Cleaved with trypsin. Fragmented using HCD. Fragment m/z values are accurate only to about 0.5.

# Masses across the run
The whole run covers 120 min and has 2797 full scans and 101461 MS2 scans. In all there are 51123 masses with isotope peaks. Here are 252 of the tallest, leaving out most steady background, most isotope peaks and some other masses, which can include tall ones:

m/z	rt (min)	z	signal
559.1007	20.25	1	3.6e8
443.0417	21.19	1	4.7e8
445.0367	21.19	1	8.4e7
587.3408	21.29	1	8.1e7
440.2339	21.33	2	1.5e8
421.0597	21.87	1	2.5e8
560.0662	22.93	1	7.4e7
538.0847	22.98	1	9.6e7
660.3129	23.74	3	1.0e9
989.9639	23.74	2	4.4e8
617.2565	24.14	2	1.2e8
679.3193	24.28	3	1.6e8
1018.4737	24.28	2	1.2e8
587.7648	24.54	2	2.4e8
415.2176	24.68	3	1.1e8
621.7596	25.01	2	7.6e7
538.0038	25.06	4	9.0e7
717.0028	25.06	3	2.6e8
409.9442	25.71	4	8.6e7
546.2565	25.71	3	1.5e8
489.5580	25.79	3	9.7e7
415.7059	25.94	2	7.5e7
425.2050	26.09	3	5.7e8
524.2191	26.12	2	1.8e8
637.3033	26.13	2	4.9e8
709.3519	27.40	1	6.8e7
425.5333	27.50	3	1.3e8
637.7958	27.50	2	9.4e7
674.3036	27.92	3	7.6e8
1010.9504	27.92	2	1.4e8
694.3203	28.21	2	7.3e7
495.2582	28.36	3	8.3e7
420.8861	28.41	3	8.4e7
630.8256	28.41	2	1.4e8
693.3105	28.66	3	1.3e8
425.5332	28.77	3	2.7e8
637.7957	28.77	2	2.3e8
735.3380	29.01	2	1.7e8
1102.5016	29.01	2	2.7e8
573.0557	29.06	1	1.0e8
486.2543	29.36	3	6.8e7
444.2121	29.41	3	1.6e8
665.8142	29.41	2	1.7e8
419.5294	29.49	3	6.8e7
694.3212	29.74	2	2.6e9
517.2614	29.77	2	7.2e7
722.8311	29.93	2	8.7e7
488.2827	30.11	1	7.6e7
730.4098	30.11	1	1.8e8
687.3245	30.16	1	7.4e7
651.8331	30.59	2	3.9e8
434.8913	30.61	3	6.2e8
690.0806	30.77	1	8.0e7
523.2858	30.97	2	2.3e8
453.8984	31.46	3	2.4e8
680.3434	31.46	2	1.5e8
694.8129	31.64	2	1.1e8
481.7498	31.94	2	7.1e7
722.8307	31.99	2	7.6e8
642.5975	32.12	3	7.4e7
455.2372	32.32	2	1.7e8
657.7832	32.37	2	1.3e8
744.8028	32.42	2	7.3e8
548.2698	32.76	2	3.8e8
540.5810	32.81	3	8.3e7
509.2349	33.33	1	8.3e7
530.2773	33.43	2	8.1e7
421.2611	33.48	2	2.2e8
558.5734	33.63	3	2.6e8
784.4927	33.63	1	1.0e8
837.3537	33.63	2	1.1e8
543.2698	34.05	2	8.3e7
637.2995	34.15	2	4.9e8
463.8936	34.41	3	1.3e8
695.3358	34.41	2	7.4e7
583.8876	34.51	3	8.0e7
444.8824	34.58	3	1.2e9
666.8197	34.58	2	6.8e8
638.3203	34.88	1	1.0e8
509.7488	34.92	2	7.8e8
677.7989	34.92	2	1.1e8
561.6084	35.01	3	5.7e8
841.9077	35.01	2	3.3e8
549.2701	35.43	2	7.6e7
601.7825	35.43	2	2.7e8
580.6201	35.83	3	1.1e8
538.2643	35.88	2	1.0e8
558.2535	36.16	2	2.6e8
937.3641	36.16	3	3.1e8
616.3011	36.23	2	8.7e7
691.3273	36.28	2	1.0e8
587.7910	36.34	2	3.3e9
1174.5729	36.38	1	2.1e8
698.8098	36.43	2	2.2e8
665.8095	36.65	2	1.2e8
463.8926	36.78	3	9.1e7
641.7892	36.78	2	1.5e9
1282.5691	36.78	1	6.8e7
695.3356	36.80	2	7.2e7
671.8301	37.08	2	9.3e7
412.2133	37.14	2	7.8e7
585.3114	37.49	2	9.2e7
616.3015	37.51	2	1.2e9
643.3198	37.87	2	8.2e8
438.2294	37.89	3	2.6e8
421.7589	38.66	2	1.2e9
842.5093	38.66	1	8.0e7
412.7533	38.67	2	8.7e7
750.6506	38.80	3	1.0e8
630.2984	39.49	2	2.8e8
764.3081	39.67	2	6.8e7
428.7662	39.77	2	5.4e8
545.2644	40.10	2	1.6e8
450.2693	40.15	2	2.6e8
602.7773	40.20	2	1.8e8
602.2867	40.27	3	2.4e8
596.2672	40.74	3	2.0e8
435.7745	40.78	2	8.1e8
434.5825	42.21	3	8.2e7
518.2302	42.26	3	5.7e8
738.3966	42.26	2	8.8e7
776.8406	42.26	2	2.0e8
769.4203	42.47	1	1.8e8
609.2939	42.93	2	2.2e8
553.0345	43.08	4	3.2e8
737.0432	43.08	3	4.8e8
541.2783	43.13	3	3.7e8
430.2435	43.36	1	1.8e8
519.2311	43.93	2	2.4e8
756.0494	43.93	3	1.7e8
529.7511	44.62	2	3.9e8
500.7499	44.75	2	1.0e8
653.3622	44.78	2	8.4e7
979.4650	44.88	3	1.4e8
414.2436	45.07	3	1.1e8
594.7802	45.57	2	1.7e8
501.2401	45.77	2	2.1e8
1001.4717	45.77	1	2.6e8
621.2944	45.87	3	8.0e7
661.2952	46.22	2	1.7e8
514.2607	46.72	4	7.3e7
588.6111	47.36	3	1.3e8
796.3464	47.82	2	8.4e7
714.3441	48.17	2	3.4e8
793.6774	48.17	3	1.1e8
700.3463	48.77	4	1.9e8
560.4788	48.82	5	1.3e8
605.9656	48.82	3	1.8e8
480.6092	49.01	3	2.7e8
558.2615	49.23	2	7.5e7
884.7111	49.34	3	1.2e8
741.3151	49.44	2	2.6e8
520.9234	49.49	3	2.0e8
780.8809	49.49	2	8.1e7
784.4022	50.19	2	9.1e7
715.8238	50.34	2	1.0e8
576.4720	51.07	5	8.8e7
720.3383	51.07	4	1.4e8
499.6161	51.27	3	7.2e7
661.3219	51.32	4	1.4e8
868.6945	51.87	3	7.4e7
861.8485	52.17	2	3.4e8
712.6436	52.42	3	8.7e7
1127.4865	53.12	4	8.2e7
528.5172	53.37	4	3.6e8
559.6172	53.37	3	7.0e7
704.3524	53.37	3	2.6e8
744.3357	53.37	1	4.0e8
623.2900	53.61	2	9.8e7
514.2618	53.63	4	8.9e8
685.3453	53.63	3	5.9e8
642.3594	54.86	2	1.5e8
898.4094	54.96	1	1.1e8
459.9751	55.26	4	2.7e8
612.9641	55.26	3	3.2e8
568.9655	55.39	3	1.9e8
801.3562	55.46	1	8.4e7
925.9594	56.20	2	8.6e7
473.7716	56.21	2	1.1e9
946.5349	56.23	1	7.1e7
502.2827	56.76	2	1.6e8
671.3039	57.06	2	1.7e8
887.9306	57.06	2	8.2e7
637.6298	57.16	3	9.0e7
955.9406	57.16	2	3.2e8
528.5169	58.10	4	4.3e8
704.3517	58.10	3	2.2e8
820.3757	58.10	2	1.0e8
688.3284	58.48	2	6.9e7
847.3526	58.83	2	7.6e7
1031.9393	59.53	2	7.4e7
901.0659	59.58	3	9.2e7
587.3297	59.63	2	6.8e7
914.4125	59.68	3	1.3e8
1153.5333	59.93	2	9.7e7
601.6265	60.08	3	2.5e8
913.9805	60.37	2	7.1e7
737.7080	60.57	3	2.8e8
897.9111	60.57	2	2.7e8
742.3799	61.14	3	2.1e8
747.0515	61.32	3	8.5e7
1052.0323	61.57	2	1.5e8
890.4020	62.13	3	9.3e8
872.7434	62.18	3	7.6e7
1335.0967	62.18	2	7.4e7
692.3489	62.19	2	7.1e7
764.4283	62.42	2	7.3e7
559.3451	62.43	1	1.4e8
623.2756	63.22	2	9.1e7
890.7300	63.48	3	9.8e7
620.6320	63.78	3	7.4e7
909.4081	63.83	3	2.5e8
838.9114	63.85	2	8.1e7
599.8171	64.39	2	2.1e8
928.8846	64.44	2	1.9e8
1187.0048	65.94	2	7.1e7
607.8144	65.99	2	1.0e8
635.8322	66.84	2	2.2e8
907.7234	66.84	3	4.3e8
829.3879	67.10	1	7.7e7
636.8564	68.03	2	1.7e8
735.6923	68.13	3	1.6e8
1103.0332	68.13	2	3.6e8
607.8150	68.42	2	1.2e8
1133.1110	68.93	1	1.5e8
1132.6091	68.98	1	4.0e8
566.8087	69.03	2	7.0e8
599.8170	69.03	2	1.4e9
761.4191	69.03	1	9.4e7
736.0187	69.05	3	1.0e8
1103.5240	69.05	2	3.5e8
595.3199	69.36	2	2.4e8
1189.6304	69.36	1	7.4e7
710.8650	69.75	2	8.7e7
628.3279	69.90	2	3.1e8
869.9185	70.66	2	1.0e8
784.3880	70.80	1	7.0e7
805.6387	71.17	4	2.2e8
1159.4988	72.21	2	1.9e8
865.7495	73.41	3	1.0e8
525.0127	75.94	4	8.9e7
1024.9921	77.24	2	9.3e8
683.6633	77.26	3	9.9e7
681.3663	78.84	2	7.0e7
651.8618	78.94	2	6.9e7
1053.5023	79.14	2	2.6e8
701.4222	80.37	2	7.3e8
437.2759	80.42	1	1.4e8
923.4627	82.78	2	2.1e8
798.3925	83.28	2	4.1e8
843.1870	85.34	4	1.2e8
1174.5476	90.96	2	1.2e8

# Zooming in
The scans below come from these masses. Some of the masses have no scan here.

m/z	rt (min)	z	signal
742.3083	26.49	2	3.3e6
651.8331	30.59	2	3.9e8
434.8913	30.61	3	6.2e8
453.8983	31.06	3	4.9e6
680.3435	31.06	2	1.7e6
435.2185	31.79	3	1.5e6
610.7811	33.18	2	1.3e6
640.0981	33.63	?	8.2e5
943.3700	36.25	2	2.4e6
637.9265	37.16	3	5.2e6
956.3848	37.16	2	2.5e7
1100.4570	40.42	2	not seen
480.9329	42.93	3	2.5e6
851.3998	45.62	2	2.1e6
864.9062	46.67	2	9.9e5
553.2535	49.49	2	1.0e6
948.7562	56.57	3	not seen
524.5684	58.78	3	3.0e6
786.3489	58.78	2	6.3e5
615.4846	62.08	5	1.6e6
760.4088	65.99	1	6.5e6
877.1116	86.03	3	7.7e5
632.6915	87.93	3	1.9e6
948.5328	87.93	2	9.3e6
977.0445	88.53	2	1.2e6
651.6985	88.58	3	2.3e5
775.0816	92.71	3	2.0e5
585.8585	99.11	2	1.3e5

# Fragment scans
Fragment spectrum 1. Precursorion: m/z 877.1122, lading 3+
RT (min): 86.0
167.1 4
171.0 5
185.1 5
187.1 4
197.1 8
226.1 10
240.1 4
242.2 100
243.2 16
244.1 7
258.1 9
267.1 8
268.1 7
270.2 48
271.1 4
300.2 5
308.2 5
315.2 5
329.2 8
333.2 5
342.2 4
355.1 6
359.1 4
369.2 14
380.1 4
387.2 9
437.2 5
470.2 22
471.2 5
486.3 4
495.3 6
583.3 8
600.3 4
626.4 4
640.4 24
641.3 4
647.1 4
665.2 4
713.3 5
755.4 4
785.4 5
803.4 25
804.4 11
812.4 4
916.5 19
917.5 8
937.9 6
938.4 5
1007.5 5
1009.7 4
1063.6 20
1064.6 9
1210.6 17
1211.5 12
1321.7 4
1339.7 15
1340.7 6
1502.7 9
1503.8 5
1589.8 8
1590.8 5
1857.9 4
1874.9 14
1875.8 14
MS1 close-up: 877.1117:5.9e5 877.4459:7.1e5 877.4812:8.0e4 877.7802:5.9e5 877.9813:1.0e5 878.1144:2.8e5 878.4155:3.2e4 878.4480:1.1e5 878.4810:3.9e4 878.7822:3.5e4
Fragment ions:
333.2,y3 +EGK
167.1,y3^2+
470.2,y4 +H
583.3,y5 +L
640.4,y6 +G
803.4,y7 +Y
916.5,y8 +L
1063.6,y9 +F
1210.6,y10 +F
1339.7,y11 +E
1502.7,y12 +Y
1589.8,y13 +S
1874.9,y16 +PST
937.9,y16^2+
270.2,b2 +[+57.0215]-VL
369.2,b3 +V
185.1,b3^2+
626.4,b6 +SGL
755.4,b7 +E
187.1,y2-NH3
315.2,y3-H2O
785.4,y7-H2O
1321.7,y11-H2O
1857.9,y16-NH3
495.3,b5-H2O
242.2,a2
471.2,y4 isotope
641.3,y6 isotope
804.4,y7 isotope
917.5,y8 isotope
1064.6,y9 isotope
1211.5,y10 isotope
1340.7,y11 isotope
1503.8,y12 isotope
1590.8,y13 isotope
1875.8,y16 isotope
Top candidate: [+57.0215]-VLVSGLEPSTSYEFFLYGLHEGK
Chance of being right: 70%

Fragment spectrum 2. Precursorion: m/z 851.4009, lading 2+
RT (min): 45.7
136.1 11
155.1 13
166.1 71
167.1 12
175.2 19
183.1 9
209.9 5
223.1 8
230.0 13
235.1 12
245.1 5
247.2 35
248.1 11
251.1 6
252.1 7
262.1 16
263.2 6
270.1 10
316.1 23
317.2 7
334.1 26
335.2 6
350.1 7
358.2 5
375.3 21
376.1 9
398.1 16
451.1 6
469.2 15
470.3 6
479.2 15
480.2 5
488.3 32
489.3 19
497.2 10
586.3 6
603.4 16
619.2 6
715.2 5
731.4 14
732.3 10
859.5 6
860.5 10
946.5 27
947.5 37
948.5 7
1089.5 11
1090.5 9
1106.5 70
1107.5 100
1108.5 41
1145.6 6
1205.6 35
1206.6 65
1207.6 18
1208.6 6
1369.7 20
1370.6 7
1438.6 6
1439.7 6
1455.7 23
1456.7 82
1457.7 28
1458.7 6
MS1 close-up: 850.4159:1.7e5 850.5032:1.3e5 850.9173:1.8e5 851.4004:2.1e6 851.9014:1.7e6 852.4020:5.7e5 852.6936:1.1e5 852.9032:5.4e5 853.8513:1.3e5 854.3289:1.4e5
Fragment ions:
175.2,y1 +R
262.1,y2 +S
375.3,y3 +L
488.3,y4 +I
603.4,y5 +D
731.4,y6 +Q
859.5,y7 +Q
946.5,y8 +S
1106.5,y9 +C[+57.0215]
1205.6,y10 +V
1455.7,y12 +SY
247.2,b2 +VM[+15.9949]
334.1,b3 +S
497.2,b4 +Y
245.1,y2-NH3
358.2,y3-NH3
586.3,y5-NH3
1089.5,y9-NH3
1438.6,y12-NH3
316.1,b3-H2O
479.2,b4-H2O
469.2,a4
136.1,imm Y
1090.5,y9-NH3 isotope
1439.7,y12-NH3 isotope
Top candidate: VM[+15.9949]SYVC[+57.0215]SQQDILSR
Chance of being right: 99%

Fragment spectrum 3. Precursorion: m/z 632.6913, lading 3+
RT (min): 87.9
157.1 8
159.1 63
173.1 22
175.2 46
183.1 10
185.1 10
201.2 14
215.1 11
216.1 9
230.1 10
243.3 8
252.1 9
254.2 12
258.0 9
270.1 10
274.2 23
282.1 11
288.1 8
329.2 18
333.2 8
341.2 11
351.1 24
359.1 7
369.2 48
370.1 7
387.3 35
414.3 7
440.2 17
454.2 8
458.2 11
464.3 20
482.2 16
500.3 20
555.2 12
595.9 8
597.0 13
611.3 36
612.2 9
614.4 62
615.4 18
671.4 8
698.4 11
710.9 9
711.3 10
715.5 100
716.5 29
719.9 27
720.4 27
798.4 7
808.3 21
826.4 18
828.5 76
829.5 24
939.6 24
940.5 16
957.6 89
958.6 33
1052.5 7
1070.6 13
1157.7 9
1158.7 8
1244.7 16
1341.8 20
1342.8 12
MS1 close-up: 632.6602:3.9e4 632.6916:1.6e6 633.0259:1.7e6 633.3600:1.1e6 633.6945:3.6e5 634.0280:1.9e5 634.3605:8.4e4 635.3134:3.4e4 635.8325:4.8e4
Fragment ions:
175.2,y1 +R
274.2,y2 +V
387.3,y3 +L
500.3,y4 +L
614.4,y5 +N
715.5,y6 +T
828.5,y7 +L
957.6,y8 +E
1070.6,y9 +I
1157.7,y10 +S
1244.7,y11 +S
1341.8,y12 +P
671.4,y12^2+
719.9,y13^2+ +P
201.2,b2 +VT
458.2,b4 +WA
555.2,b5 +P
826.4,b8 +PSS
157.1,y1-H2O
698.4,y6-NH3
710.9,y13-H2O^2+
183.1,b2-H2O
369.2,b3-H2O
440.2,b4-H2O
173.1,a2
359.1,a3
939.6,b9 or y8-H2O
159.1,imm W
370.1,b3-H2O isotope
615.4,y5 isotope
716.5,y6 isotope
829.5,y7 isotope
958.6,y8 isotope
1158.7,y10 isotope
1342.8,y12 isotope
Top candidate: VTWAPPSSIELTNLLVR
Chance of being right: 99%

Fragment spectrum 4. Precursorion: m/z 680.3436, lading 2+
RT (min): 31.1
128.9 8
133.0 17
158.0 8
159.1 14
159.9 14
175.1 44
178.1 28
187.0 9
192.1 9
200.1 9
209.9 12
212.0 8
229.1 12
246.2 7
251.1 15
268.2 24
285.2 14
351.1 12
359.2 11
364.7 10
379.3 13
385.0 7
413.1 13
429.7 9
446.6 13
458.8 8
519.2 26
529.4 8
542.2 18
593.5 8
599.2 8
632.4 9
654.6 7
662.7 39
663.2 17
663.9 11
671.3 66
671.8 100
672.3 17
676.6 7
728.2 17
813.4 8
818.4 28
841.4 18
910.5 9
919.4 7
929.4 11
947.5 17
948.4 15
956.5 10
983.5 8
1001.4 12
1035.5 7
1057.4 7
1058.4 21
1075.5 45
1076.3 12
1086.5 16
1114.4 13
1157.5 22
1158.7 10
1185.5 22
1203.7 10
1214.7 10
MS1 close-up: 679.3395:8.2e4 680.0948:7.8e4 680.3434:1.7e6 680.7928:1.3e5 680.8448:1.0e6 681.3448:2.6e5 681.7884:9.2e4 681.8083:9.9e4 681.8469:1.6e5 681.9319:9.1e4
Fragment ions:
175.1,y1 +R
246.2,y2 +A
359.2,y3 +L
519.2,y4 +C[+57.0215]
632.4,y5 +L
818.4,y6 +E[+57.0215]
947.5,y7 +E
1075.5,y8 +Q
285.2,b2 +QR
413.1,b3 +Q
542.2,b4 +E
728.2,b5 +E[+57.0215]
841.4,b6 +L
1001.4,b7 +C[+57.0215]
1114.4,b8 +L
1185.5,b9 +A
593.5,b9^2+
158.0,y1-NH3
229.1,y2-NH3
929.4,y7-H2O
1057.4,y8-H2O
529.4,y8-H2O^2+
268.2,b2-NH3
983.5,b7-H2O
813.4,a6
1086.5,a8
671.8,precursor-H2O^2+
1076.3,y8 isotope
Top candidate: QRQEE[+57.0215]LC[+57.0215]LAR
Chance of being right: 70%

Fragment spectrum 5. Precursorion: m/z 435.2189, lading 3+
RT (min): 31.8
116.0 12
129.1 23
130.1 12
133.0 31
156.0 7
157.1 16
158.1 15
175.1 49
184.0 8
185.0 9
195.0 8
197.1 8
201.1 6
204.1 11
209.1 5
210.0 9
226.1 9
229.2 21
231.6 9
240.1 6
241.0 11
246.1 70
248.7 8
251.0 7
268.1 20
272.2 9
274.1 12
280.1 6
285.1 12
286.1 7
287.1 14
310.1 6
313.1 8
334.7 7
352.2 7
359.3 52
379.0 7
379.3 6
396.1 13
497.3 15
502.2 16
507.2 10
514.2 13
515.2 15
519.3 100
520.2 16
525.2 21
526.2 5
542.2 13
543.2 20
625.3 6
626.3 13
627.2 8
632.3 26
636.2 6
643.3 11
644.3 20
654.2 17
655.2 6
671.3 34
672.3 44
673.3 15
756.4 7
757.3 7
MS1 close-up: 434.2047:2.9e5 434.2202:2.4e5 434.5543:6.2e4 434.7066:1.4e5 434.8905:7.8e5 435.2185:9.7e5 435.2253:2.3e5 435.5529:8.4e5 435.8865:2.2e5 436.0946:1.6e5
Fragment ions:
175.1,y1 +R
246.1,y2 +A
359.3,y3 +L
519.3,y4 +C[+57.0215]
632.3,y5 +L
543.2,b4
272.2,b4^2+
672.3,b5 +E
157.1,y1-H2O
229.2,y2-NH3
502.2,y4-NH3
268.1,b2-H2O
525.2,b4-H2O
654.2,b5-H2O
515.2,a4
520.2,y4 isotope
673.3,b5 isotope
Top candidate: Q[+0.9840]RQEELC[+57.0215]LAR
Chance of being right: 50%
Not ruled out: QRQ[+0.9840]EELC[+57.0215]LAR, probability 45%
The fragments leave the site open.

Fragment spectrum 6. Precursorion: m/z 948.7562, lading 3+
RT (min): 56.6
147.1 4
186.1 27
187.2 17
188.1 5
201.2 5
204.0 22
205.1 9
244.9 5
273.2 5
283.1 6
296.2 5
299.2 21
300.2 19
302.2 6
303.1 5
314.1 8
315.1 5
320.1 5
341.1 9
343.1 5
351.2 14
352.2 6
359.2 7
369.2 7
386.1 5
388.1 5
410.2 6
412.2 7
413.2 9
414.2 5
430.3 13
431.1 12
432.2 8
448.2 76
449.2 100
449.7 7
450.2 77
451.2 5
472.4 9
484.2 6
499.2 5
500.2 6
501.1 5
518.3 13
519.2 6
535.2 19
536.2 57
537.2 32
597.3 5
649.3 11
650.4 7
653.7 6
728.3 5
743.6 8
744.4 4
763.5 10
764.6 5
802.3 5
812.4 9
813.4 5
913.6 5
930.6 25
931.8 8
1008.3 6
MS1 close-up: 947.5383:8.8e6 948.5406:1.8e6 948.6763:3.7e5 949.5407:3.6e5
Fragment ions:
147.1,y2 +AG
204.0,y3 +G
812.4,b14^2+
913.6,b16^2+ +SD
186.1,y3-H2O
763.5,y23^3+ or b7-NH3
Top candidate: QPEAEPQQEEKEEASDREVSGGGNGGAG at M+2
Chance of being right: 55%

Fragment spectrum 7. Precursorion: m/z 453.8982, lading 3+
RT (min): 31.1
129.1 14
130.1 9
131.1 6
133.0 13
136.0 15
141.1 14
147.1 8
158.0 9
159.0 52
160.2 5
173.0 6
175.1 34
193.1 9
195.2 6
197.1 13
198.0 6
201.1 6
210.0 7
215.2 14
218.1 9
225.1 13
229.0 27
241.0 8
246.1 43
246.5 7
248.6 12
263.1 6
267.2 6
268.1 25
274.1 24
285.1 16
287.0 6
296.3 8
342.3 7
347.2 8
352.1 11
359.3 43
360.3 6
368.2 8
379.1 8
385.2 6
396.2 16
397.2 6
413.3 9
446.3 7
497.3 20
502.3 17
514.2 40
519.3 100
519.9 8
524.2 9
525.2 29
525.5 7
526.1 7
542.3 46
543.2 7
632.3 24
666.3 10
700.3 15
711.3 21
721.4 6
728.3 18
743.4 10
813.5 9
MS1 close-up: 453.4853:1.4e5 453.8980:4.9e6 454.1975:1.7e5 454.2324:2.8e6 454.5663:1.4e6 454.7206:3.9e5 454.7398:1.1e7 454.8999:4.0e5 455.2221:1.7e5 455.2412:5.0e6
Fragment ions:
175.1,y1 +R
246.1,y2 +A
359.3,y3 +L
519.3,y4 +C[+57.0215]
632.3,y5 +L
285.1,b2 +QR
413.3,b3 +Q
542.3,b4 +E
728.3,b5 +E[+57.0215]
158.0,y1-NH3
342.3,y3-NH3
502.3,y4-NH3
267.2,b2-H2O
268.1,b2-NH3
396.2,b3-NH3
524.2,b4-H2O
385.2,a3
514.2,a4
360.3,y3 isotope
543.2,b4 isotope
Top candidate: QRQEE[+57.0215]LC[+57.0215]LAR
Chance of being right: 90%

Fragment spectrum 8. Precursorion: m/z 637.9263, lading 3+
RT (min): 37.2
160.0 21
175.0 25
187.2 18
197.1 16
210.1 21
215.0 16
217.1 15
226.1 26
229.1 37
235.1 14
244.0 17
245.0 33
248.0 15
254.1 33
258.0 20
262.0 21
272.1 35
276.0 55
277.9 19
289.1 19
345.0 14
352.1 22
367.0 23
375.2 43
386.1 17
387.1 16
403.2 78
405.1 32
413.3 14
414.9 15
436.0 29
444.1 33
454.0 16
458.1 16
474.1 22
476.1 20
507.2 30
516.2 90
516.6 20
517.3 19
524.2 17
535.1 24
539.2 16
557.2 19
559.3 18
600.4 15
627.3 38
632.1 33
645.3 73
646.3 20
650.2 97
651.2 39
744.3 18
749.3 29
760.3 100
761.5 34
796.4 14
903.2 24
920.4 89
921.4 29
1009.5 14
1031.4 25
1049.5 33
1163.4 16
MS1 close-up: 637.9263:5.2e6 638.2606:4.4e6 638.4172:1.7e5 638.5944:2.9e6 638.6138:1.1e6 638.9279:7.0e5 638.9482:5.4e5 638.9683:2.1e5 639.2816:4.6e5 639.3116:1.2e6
Fragment ions:
289.1,y2 +NR
403.2,y3 +N
516.2,y4 +L
645.3,y5 +E
760.3,y6 +D
920.4,y7 +C[+57.0215]
1049.5,y8 +E
1163.4,y9 +N
276.0,b2 +[+43.0058]-MT
436.0,b3 +C[+57.0215]
535.1,b4 +V
650.2,b5 +D
749.3,b6 +V
272.1,y2-NH3
386.1,y3-NH3
627.3,y5-H2O
1031.4,y8-H2O
248.0,a2
507.2,a4
175.0,b1 or y1
646.3,y5 isotope
651.2,b5 isotope
761.5,y6 isotope
921.4,y7 isotope
Top candidate: [+43.0058]-MTC[+57.0215]VDVNEC[+57.0215]DELNNR
Chance of being right: 85%

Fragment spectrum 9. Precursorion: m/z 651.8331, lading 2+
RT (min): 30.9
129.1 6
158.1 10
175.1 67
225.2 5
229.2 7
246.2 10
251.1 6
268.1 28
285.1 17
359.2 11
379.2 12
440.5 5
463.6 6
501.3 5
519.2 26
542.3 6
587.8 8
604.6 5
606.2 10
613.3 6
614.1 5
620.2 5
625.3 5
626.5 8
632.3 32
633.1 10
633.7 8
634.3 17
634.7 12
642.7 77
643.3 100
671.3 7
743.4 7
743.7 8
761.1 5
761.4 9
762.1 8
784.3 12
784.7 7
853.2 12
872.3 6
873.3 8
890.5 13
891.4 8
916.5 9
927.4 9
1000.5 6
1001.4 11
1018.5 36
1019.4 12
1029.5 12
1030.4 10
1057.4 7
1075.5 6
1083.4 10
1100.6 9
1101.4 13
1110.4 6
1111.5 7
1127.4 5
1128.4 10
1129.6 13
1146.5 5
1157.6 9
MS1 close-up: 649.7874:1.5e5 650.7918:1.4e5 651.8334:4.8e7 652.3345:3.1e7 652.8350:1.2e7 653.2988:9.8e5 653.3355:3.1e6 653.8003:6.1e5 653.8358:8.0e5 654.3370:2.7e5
Relative to scan 7, this peptide measures about 57.02 Da lighter. Recurring here: that scan's b2, b4, y1, y2, y3, y4 and y5. Shifted by that mass: scan 7's b5 to 671.3.
Fragment ions:
175.1,y1 +R
246.2,y2 +A
359.2,y3 +L
519.2,y4 +C[+57.0215]
632.3,y5 +L
761.4,y6 +E
890.5,y7 +E
1018.5,y8 +Q
587.8,y9^2+ +R
285.1,b2 +QR
542.3,b4 +QE
671.3,b5 +E
784.3,b6 +L
1057.4,b8 +C[+57.0215]L
1128.4,b9 +A
158.1,y1-NH3
229.2,y2-NH3
743.4,y6-H2O
872.3,y7-H2O
1000.5,y8-H2O
1001.4,y8-NH3
1157.6,y9-NH3
268.1,b2-NH3
927.4,b7-NH3
1111.5,b9-NH3
642.7,precursor-H2O^2+
633.1,y5 isotope
891.4,y7 isotope
1019.4,y8 isotope
Top candidate: QRQEELC[+57.0215]LAR
Chance of being right: 99%

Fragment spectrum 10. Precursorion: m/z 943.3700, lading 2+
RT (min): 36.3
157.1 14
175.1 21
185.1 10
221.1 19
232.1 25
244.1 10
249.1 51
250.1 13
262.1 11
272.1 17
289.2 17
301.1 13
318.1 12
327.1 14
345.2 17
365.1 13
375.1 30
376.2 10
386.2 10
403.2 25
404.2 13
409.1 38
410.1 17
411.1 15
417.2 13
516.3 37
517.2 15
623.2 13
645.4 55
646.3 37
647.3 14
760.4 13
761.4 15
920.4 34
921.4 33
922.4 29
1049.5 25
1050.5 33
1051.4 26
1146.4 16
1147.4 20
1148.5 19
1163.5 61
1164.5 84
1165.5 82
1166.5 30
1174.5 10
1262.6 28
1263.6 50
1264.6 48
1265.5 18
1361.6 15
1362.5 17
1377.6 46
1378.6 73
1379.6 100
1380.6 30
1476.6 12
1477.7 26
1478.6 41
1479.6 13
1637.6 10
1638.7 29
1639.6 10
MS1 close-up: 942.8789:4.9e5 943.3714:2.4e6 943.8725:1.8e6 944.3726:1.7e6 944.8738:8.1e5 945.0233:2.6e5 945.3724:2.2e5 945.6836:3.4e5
Compared with scan 8, the neutral mass is about 26.03 Da lighter. Shared peaks include that scan's y2, y3, y4, y5, y6, y7 and y8.
Fragment ions:
175.1,y1 +R
289.2,y2 +N
403.2,y3 +N
516.3,y4 +L
645.4,y5 +E
760.4,y6 +D
920.4,y7 +C[+57.0215]
1049.5,y8 +E
1164.5,y9 +N[+0.9840]
1263.6,y10 +V
1378.6,y11 +D
1477.7,y12 +V
1637.6,y13 +C[+57.0215]
249.1,b2 +M[+15.9949]T
409.1,b3 +C[+57.0215]
623.2,b5 +VD
157.1,y1-H2O
272.1,y2-NH3
386.2,y3-NH3
1146.4,y9-H2O
1147.4,y9-NH3
1361.6,y11-NH3
232.1,b2-NH3
221.1,a2
517.2,y4 isotope
1148.5,y9-NH3 isotope
1264.6,y10 isotope
Top candidate: M[+15.9949]TC[+57.0215]VDVN[+0.9840]EC[+57.0215]DELNNR
Chance of being right: 80%
Not ruled out: M[+15.9949]TC[+57.0215]VDVNEC[+57.0215]DELN[+0.9840]NR, probability 10%
The fragments leave the site open.

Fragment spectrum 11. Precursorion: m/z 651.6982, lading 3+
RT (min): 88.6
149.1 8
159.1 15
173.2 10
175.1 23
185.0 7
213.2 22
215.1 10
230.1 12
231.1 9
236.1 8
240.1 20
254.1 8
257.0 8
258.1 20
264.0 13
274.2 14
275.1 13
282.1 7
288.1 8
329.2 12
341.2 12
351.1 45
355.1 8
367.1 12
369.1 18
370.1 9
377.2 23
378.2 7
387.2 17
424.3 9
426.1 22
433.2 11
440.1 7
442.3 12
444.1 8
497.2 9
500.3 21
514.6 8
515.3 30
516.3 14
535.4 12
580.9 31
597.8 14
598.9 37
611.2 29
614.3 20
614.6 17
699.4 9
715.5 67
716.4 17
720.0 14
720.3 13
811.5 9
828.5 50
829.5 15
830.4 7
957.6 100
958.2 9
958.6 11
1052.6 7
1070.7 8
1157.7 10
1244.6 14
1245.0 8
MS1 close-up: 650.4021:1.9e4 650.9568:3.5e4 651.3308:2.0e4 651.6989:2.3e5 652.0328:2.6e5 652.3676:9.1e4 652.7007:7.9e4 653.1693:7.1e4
Relative to scan 3, this peptide measures about 57.02 Da heavier. The peaks in common include that scan's y5, y6, y7, y8, y9, y10, y11 and y13^2+. Moved by the same mass: that scan's b2 to 258.1, b4 to 515.3.
Fragment ions:
175.1,y1 +R
274.2,y2 +V
387.2,y3 +L
500.3,y4 +L
614.3,y5 +N
715.5,y6 +T
828.5,y7 +L
957.6,y8 +E
1070.7,y9 +I
1157.7,y10 +S
1244.6,y11 +S
720.0,y13^2+ +PP
258.1,b2 +[+57.0215]-VT
444.1,b3 +W
515.3,b4 +A
442.3,b8^2+
257.0,y2-NH3
811.5,y7-NH3
1052.6,y9-H2O
240.1,b2-H2O
426.1,b3-H2O
497.2,b4-H2O
433.2,b8-H2O^2+
230.1,a2
159.1,imm W
716.4,y6 isotope
829.5,y7 isotope
Top candidate: [+57.0215]-VTWAPPSSIELTNLLVR
Chance of being right: 60%

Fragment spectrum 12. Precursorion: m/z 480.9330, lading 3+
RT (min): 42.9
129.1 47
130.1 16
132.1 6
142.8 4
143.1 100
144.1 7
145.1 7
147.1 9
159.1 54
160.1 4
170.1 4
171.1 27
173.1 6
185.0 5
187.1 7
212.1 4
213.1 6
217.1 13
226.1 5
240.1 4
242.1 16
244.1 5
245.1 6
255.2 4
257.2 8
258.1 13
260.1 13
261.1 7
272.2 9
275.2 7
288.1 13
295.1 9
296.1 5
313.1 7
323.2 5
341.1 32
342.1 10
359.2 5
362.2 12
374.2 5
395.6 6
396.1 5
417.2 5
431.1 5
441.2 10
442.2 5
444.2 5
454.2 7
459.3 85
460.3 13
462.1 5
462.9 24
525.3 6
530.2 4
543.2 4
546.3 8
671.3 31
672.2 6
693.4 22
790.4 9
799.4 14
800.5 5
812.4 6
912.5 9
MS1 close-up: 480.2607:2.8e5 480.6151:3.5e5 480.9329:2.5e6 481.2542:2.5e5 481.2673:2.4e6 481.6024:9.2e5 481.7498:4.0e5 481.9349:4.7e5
Fragment ions:
147.1,y1 +K
275.2,y2 +Q
362.2,y3 +S
459.3,y4 +P
288.1,y5^2+ +D
671.3,y6 +P
799.4,y7 +K
912.5,y8 +L
171.1,b2 +AV
242.1,b3 +A
129.1,y1-H2O
257.2,y2-H2O
258.1,y2-NH3
441.2,y4-H2O
143.1,a2
159.1,imm W
460.3,y4 isotope
672.2,y6 isotope
800.5,y7 isotope
Top candidate: AVATWLKPDPSQK
Chance of being right: 99%

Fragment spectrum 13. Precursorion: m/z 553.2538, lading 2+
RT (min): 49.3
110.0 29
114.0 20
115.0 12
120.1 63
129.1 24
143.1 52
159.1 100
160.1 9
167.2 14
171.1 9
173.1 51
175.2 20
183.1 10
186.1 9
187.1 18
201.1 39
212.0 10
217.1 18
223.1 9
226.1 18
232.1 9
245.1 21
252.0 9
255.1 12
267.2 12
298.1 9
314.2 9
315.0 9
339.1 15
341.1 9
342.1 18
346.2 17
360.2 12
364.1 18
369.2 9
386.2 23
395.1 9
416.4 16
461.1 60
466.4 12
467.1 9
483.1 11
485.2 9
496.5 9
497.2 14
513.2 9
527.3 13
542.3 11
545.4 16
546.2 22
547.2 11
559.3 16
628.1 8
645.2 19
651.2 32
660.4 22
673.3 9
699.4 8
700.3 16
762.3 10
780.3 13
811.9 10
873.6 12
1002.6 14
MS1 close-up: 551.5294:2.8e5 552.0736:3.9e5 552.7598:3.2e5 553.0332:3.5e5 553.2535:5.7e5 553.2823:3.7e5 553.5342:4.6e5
Fragment ions:
267.2,y2 +FT
364.1,y3 +P
461.1,y4 +P
201.1,b2 +AE
315.0,b3 +N
386.2,b4 +A
546.2,b5 +C[+57.0215]
645.2,b6 +V
346.2,y3-H2O
542.3,y5-H2O
183.1,b2-H2O
298.1,b3-NH3
369.2,b4-NH3
173.1,a2
Top candidate: AENAC[+57.0215]VPPFT
Chance of being right: 99%

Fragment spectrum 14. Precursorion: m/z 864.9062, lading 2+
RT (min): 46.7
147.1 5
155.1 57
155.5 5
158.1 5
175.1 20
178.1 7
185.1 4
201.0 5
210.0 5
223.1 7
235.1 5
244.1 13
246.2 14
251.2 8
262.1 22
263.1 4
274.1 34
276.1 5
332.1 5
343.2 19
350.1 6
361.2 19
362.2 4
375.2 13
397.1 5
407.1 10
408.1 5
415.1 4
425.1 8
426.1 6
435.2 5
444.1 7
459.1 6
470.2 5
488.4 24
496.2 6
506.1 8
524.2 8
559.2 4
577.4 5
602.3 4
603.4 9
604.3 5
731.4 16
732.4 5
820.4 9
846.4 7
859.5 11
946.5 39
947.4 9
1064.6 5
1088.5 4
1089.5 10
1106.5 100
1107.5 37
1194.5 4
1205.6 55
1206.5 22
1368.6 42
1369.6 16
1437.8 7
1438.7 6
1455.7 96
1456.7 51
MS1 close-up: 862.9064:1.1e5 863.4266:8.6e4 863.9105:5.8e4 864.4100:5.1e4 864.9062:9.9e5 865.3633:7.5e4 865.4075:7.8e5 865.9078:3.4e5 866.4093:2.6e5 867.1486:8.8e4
Against scan 2, the neutral mass is about 27.01 Da heavier. Recurring here: that scan's y4, y5, y6, y7, y8, y9, y10 and y12. Moved by the same mass: that scan's b2 to 274.1, b3 to 361.2, b4 to 524.2.
Fragment ions:
175.1,y1 +R
262.1,y2 +S
375.2,y3 +L
488.4,y4 +I
603.4,y5 +D
731.4,y6 +Q
859.5,y7 +Q
946.5,y8 +S
1106.5,y9 +C[+57.0215]
1205.6,y10 +V
1368.6,y11 +Y
1455.7,y12 +S
274.1,b2 +[+43.0058]-VM
361.2,b3 +S
524.2,b4 +Y
158.1,y1-NH3
244.1,y2-H2O
470.2,y4-H2O
1088.5,y9-H2O
1089.5,y9-NH3
1437.8,y12-H2O
343.2,b3-H2O
506.1,b4-H2O
246.2,a2
496.2,a4
362.2,b3 isotope
604.3,y5 isotope
732.4,y6 isotope
947.4,y8 isotope
1107.5,y9 isotope
1206.5,y10 isotope
1369.6,y11 isotope
1456.7,y12 isotope
Top candidate: [+43.0058]-VMSYVC[+57.0215]SQQDILSR
Chance of being right: 70%

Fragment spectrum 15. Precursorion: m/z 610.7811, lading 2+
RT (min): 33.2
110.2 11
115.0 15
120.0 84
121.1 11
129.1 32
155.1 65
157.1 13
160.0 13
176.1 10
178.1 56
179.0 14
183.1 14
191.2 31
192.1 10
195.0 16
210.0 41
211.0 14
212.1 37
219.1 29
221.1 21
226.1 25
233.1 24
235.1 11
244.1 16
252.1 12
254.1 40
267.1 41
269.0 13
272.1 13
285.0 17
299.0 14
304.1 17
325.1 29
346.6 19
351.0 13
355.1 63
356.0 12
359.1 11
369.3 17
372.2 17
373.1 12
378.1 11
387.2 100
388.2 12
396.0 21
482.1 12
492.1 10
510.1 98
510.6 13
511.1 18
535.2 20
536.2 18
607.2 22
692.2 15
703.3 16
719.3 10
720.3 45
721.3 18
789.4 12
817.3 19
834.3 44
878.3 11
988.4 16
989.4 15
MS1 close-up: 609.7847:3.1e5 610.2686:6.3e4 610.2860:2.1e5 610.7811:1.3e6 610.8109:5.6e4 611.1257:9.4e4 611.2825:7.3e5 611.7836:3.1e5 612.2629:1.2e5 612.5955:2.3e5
Fragment ions:
233.1,y2 +VD
387.2,y4 +PG
267.1,b2 +HE
396.0,b3 +E
510.1,b4 +N
607.2,b5 +P
720.3,b6 +I
834.3,b7 +N
988.4,b9 +PG
272.1,y3-H2O
378.1,b3-H2O
492.1,b4-H2O
703.3,b6-NH3
817.3,b7-NH3
482.1,a4
692.2,a6
388.2,y4 isotope
721.3,b6 isotope
Top candidate: HEENPINPGVD
Chance of being right: 99%

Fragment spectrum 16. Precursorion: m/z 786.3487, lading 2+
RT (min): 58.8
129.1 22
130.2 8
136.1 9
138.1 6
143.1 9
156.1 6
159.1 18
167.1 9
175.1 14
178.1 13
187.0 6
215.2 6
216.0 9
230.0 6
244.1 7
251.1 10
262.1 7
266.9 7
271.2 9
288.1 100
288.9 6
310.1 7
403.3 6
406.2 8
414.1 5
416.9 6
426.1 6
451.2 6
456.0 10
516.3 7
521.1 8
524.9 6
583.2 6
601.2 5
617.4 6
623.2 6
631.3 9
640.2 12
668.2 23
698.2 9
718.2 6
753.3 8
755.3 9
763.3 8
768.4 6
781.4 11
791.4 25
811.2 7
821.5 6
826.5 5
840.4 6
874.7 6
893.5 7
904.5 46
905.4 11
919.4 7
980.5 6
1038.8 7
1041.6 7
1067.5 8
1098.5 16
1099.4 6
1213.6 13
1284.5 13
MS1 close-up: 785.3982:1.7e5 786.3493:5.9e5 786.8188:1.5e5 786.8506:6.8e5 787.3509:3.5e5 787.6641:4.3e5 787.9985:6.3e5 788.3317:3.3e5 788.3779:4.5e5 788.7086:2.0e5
Fragment ions:
175.1,y1 +R
288.1,y2 +I
403.3,y3 +D
516.3,y4 +L
631.3,y5 +D
791.4,y6 +C[+57.0215]
904.5,y7 +L
1041.6,y8 +H
1098.5,y9 +G
1213.6,y10 +D
668.2,b6
781.4,b7 +L
1284.5,b11
271.2,y2-NH3
456.0,b4-H2O
763.3,b7-H2O
159.1,imm W
905.4,y7 isotope
1099.4,y9 isotope
Top candidate: DGWDGHLC[+57.0215]DLDIR
Chance of being right: 99%

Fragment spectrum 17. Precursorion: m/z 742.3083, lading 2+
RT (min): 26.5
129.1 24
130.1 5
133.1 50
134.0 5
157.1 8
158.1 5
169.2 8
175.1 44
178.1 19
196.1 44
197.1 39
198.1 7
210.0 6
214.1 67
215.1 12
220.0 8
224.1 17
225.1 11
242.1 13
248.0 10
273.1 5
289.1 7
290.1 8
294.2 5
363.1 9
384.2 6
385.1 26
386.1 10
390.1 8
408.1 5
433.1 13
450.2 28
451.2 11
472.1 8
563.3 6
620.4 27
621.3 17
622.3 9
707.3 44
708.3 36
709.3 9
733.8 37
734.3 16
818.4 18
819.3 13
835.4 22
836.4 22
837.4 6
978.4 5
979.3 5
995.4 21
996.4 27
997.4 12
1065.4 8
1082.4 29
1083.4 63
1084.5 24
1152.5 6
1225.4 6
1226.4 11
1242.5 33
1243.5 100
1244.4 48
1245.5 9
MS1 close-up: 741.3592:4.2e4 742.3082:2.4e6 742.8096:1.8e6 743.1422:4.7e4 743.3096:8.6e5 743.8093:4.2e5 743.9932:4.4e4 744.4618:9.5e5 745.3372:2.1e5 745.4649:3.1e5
Fragment ions:
175.1,y1 +R
290.1,y2 +D
450.2,y3 +C[+57.0215]
563.3,y4 +I
620.4,y5 +G
707.3,y6 +S
835.4,y7 +Q
995.4,y8 +C[+57.0215]
1082.4,y9 +S
1242.5,y10 +C[+57.0215]
242.1,b2 +QI
157.1,y1-H2O
273.1,y2-NH3
433.1,y3-NH3
818.4,y7-NH3
978.4,y8-NH3
1065.4,y9-NH3
1225.4,y10-NH3
224.1,b2-H2O
384.2,b3-H2O
385.1,b3-NH3
472.1,b4-NH3
214.1,a2
733.8,precursor-H2O^2+
734.3,precursor-NH3^2+
386.1,b3-NH3 isotope
451.2,y3 isotope
Top candidate: QIC[+57.0215]SC[+57.0215]QSGIC[+57.0215]DR
Chance of being right: 99%

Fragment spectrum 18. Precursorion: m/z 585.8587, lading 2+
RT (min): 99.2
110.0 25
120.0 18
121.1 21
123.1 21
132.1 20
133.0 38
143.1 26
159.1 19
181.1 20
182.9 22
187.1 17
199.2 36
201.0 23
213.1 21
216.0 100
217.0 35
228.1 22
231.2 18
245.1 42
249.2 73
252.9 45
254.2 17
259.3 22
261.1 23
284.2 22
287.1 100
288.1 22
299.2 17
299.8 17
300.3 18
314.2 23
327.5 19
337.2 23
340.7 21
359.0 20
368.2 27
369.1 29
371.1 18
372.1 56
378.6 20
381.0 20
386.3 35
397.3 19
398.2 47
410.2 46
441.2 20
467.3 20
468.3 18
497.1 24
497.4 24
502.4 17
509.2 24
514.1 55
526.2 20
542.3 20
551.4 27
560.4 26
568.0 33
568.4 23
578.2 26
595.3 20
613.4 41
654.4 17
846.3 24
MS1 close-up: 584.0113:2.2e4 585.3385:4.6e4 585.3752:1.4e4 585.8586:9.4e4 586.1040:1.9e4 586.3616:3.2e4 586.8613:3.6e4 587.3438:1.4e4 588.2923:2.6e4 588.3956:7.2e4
Fragment ions:
132.1,y1 +L
245.1,y2 +L
216.0,b2 +SQ
287.1,b3 +A
386.3,b4 +V
514.1,b6 +GA
613.4,b7 +V
368.2,b4-H2O
369.1,b4-NH3
595.3,b7-H2O
Top candidate: SQAVGAVLSLLL
Chance of being right: 99%

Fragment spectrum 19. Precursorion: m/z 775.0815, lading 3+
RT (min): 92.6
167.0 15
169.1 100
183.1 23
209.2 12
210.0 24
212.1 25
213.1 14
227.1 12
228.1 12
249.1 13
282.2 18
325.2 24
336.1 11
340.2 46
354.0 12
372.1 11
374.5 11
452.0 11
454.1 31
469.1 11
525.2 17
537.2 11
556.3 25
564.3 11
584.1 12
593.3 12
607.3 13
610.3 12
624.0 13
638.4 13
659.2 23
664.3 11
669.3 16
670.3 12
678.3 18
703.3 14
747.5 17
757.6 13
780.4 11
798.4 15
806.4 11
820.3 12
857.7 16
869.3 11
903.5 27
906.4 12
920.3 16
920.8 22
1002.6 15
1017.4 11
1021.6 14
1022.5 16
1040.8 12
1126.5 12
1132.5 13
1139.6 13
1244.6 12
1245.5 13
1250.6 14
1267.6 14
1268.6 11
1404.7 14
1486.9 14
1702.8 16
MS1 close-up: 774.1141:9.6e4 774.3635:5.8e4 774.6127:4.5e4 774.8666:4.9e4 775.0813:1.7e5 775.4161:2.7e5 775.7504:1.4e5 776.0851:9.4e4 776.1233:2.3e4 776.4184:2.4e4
Fragment ions:
340.2,y3 +HAL
556.3,y5 +SE
669.3,y6 +L
798.4,y7 +E
1139.6,y10 +VEI
1267.6,y11 +Q
1404.7,y12 +H
703.3,y12^2+
1021.6,y18^2+
1126.5,y20^2+ +PL
169.1,b2 +AP
282.2,b3 +L
806.4,b8
593.3,b11^2+ +LHQ
780.4,y7-H2O
1022.5,y9-H2O
469.1,y4 or y12^3+
1268.6,y11 isotope
Top candidate: APLPNLEALHQVEIELSEHAL
Chance of being right: 99%

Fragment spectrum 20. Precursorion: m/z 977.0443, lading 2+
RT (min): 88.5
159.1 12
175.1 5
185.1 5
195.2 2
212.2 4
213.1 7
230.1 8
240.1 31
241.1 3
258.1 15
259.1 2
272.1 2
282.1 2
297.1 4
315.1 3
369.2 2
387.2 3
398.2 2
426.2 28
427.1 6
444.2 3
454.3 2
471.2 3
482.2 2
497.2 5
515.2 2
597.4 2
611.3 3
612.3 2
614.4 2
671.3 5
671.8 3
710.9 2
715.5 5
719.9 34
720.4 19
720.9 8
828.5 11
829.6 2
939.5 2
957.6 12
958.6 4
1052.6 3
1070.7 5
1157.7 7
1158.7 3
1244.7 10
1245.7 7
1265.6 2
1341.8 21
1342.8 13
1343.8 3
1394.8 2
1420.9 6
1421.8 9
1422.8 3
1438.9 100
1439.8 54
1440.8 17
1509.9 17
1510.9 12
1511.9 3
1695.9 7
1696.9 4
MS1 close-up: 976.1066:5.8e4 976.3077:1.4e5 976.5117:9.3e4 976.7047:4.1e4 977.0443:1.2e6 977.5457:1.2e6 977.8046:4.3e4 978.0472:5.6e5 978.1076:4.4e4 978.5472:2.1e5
Against scan 3, this peptide measures about 57.02 Da heavier. Shared peaks include scan 3's y7, y8, y9, y10, y11, y12, y12^2+ and y13^2+. Moved by the same mass: that scan's b2 to 258.1, b4 to 515.2.
Fragment ions:
175.1,y1 +R
387.2,y3 +LV
614.4,y5 +NL
715.5,y6 +T
828.5,y7 +L
957.6,y8 +E
1070.7,y9 +I
1157.7,y10 +S
1244.7,y11 +S
1341.8,y12 +P
671.3,y12^2+
1438.9,y13 +P
719.9,y13^2+
1509.9,y14 +A
1695.9,y15 +W
258.1,b2 +[+57.0215]-VT
444.2,b3 +W
515.2,b4 +A
939.5,y8-H2O
1052.6,y9-H2O
1420.9,y13-H2O
1421.8,y13-NH3
240.1,b2-H2O
426.2,b3-H2O
497.2,b4-H2O
230.1,a2
159.1,imm W
427.1,b3-H2O isotope
829.6,y7 isotope
958.6,y8 isotope
1158.7,y10 isotope
1245.7,y11 isotope
1342.8,y12 isotope
1422.8,y13-NH3 isotope
1439.8,y13 isotope
1510.9,y14 isotope
1696.9,y15 isotope
Top candidate: [+57.0215]-VTWAPPSSIELTNLLVR
Chance of being right: 60%

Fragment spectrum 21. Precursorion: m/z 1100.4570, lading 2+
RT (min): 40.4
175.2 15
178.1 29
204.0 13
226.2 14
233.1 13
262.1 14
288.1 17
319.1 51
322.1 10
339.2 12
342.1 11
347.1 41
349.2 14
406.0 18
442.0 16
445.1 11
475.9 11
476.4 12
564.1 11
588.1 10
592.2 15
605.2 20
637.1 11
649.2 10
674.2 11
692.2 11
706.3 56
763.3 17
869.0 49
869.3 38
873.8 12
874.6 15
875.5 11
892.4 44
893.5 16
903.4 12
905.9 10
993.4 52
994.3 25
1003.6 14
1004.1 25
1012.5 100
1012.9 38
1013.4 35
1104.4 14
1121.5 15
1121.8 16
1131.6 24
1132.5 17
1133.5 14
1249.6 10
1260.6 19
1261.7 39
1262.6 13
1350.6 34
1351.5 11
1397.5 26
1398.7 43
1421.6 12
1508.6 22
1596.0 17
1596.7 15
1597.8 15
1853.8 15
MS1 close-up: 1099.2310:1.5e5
Fragment ions:
175.2,y1 +R
262.1,y2 +S
349.2,y3 +S
406.0,y4 +G
592.2,y6 +GE
649.2,y7 +G
706.3,y8 +G
892.4,y9 +W
993.4,y10 +T
1121.5,y11 +Q
1249.6,y12 +Q
1350.6,y13 +T
1421.6,y14 +A
1508.6,y15 +S
1853.8,y18 +EES
347.1,b2 +C[+57.0215]W
605.2,b4 +EE
692.2,b5 +S
1104.4,y11-NH3
588.1,b4-NH3
674.2,b5-H2O
319.1,a2
893.5,y9 isotope
994.3,y10 isotope
1351.5,y13 isotope
Top candidate: C[+57.0215]WEESSATQQTWGGGEGSSR
Chance of being right: 99%

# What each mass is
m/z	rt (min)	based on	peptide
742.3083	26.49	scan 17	QIC[+57.0215]SC[+57.0215]QSGIC[+57.0215]DR
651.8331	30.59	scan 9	QRQEELC[+57.0215]LAR
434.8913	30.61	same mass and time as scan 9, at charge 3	QRQEELC[+57.0215]LAR
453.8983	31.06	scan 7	QRQEE[+57.0215]LC[+57.0215]LAR
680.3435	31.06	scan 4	QRQEE[+57.0215]LC[+57.0215]LAR (uncertain)
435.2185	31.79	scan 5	Q[+0.9840]RQEELC[+57.0215]LAR (site uncertain)
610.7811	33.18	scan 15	HEENPINPGVD
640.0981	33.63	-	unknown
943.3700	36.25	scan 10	M[+15.9949]TC[+57.0215]VDVN[+0.9840]EC[+57.0215]DELNNR (site uncertain)
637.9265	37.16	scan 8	[+43.0058]-MTC[+57.0215]VDVNEC[+57.0215]DELNNR
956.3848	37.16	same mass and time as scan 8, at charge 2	[+43.0058]-MTC[+57.0215]VDVNEC[+57.0215]DELNNR
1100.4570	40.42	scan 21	C[+57.0215]WEESSATQQTWGGGEGSSR
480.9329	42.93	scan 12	AVATWLKPDPSQK
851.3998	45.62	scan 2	VM[+15.9949]SYVC[+57.0215]SQQDILSR
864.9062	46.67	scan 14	[+43.0058]-VMSYVC[+57.0215]SQQDILSR (uncertain)
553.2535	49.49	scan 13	AENAC[+57.0215]VPPFT
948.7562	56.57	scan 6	QPEAEPQQEEKEEASDREVSGGGNGGAG at M+2 (uncertain)
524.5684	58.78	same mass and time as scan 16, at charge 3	DGWDGHLC[+57.0215]DLDIR
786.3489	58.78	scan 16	DGWDGHLC[+57.0215]DLDIR
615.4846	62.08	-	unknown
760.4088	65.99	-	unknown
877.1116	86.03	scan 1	[+57.0215]-VLVSGLEPSTSYEFFLYGLHEGK (uncertain)
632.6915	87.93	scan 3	VTWAPPSSIELTNLLVR
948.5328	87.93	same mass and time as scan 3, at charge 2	VTWAPPSSIELTNLLVR
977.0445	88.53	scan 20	[+57.0215]-VTWAPPSSIELTNLLVR (uncertain)
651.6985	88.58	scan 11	[+57.0215]-VTWAPPSSIELTNLLVR (uncertain)
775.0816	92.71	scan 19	APLPNLEALHQVEIELSEHAL
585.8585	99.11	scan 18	SQAVGAVLSLLL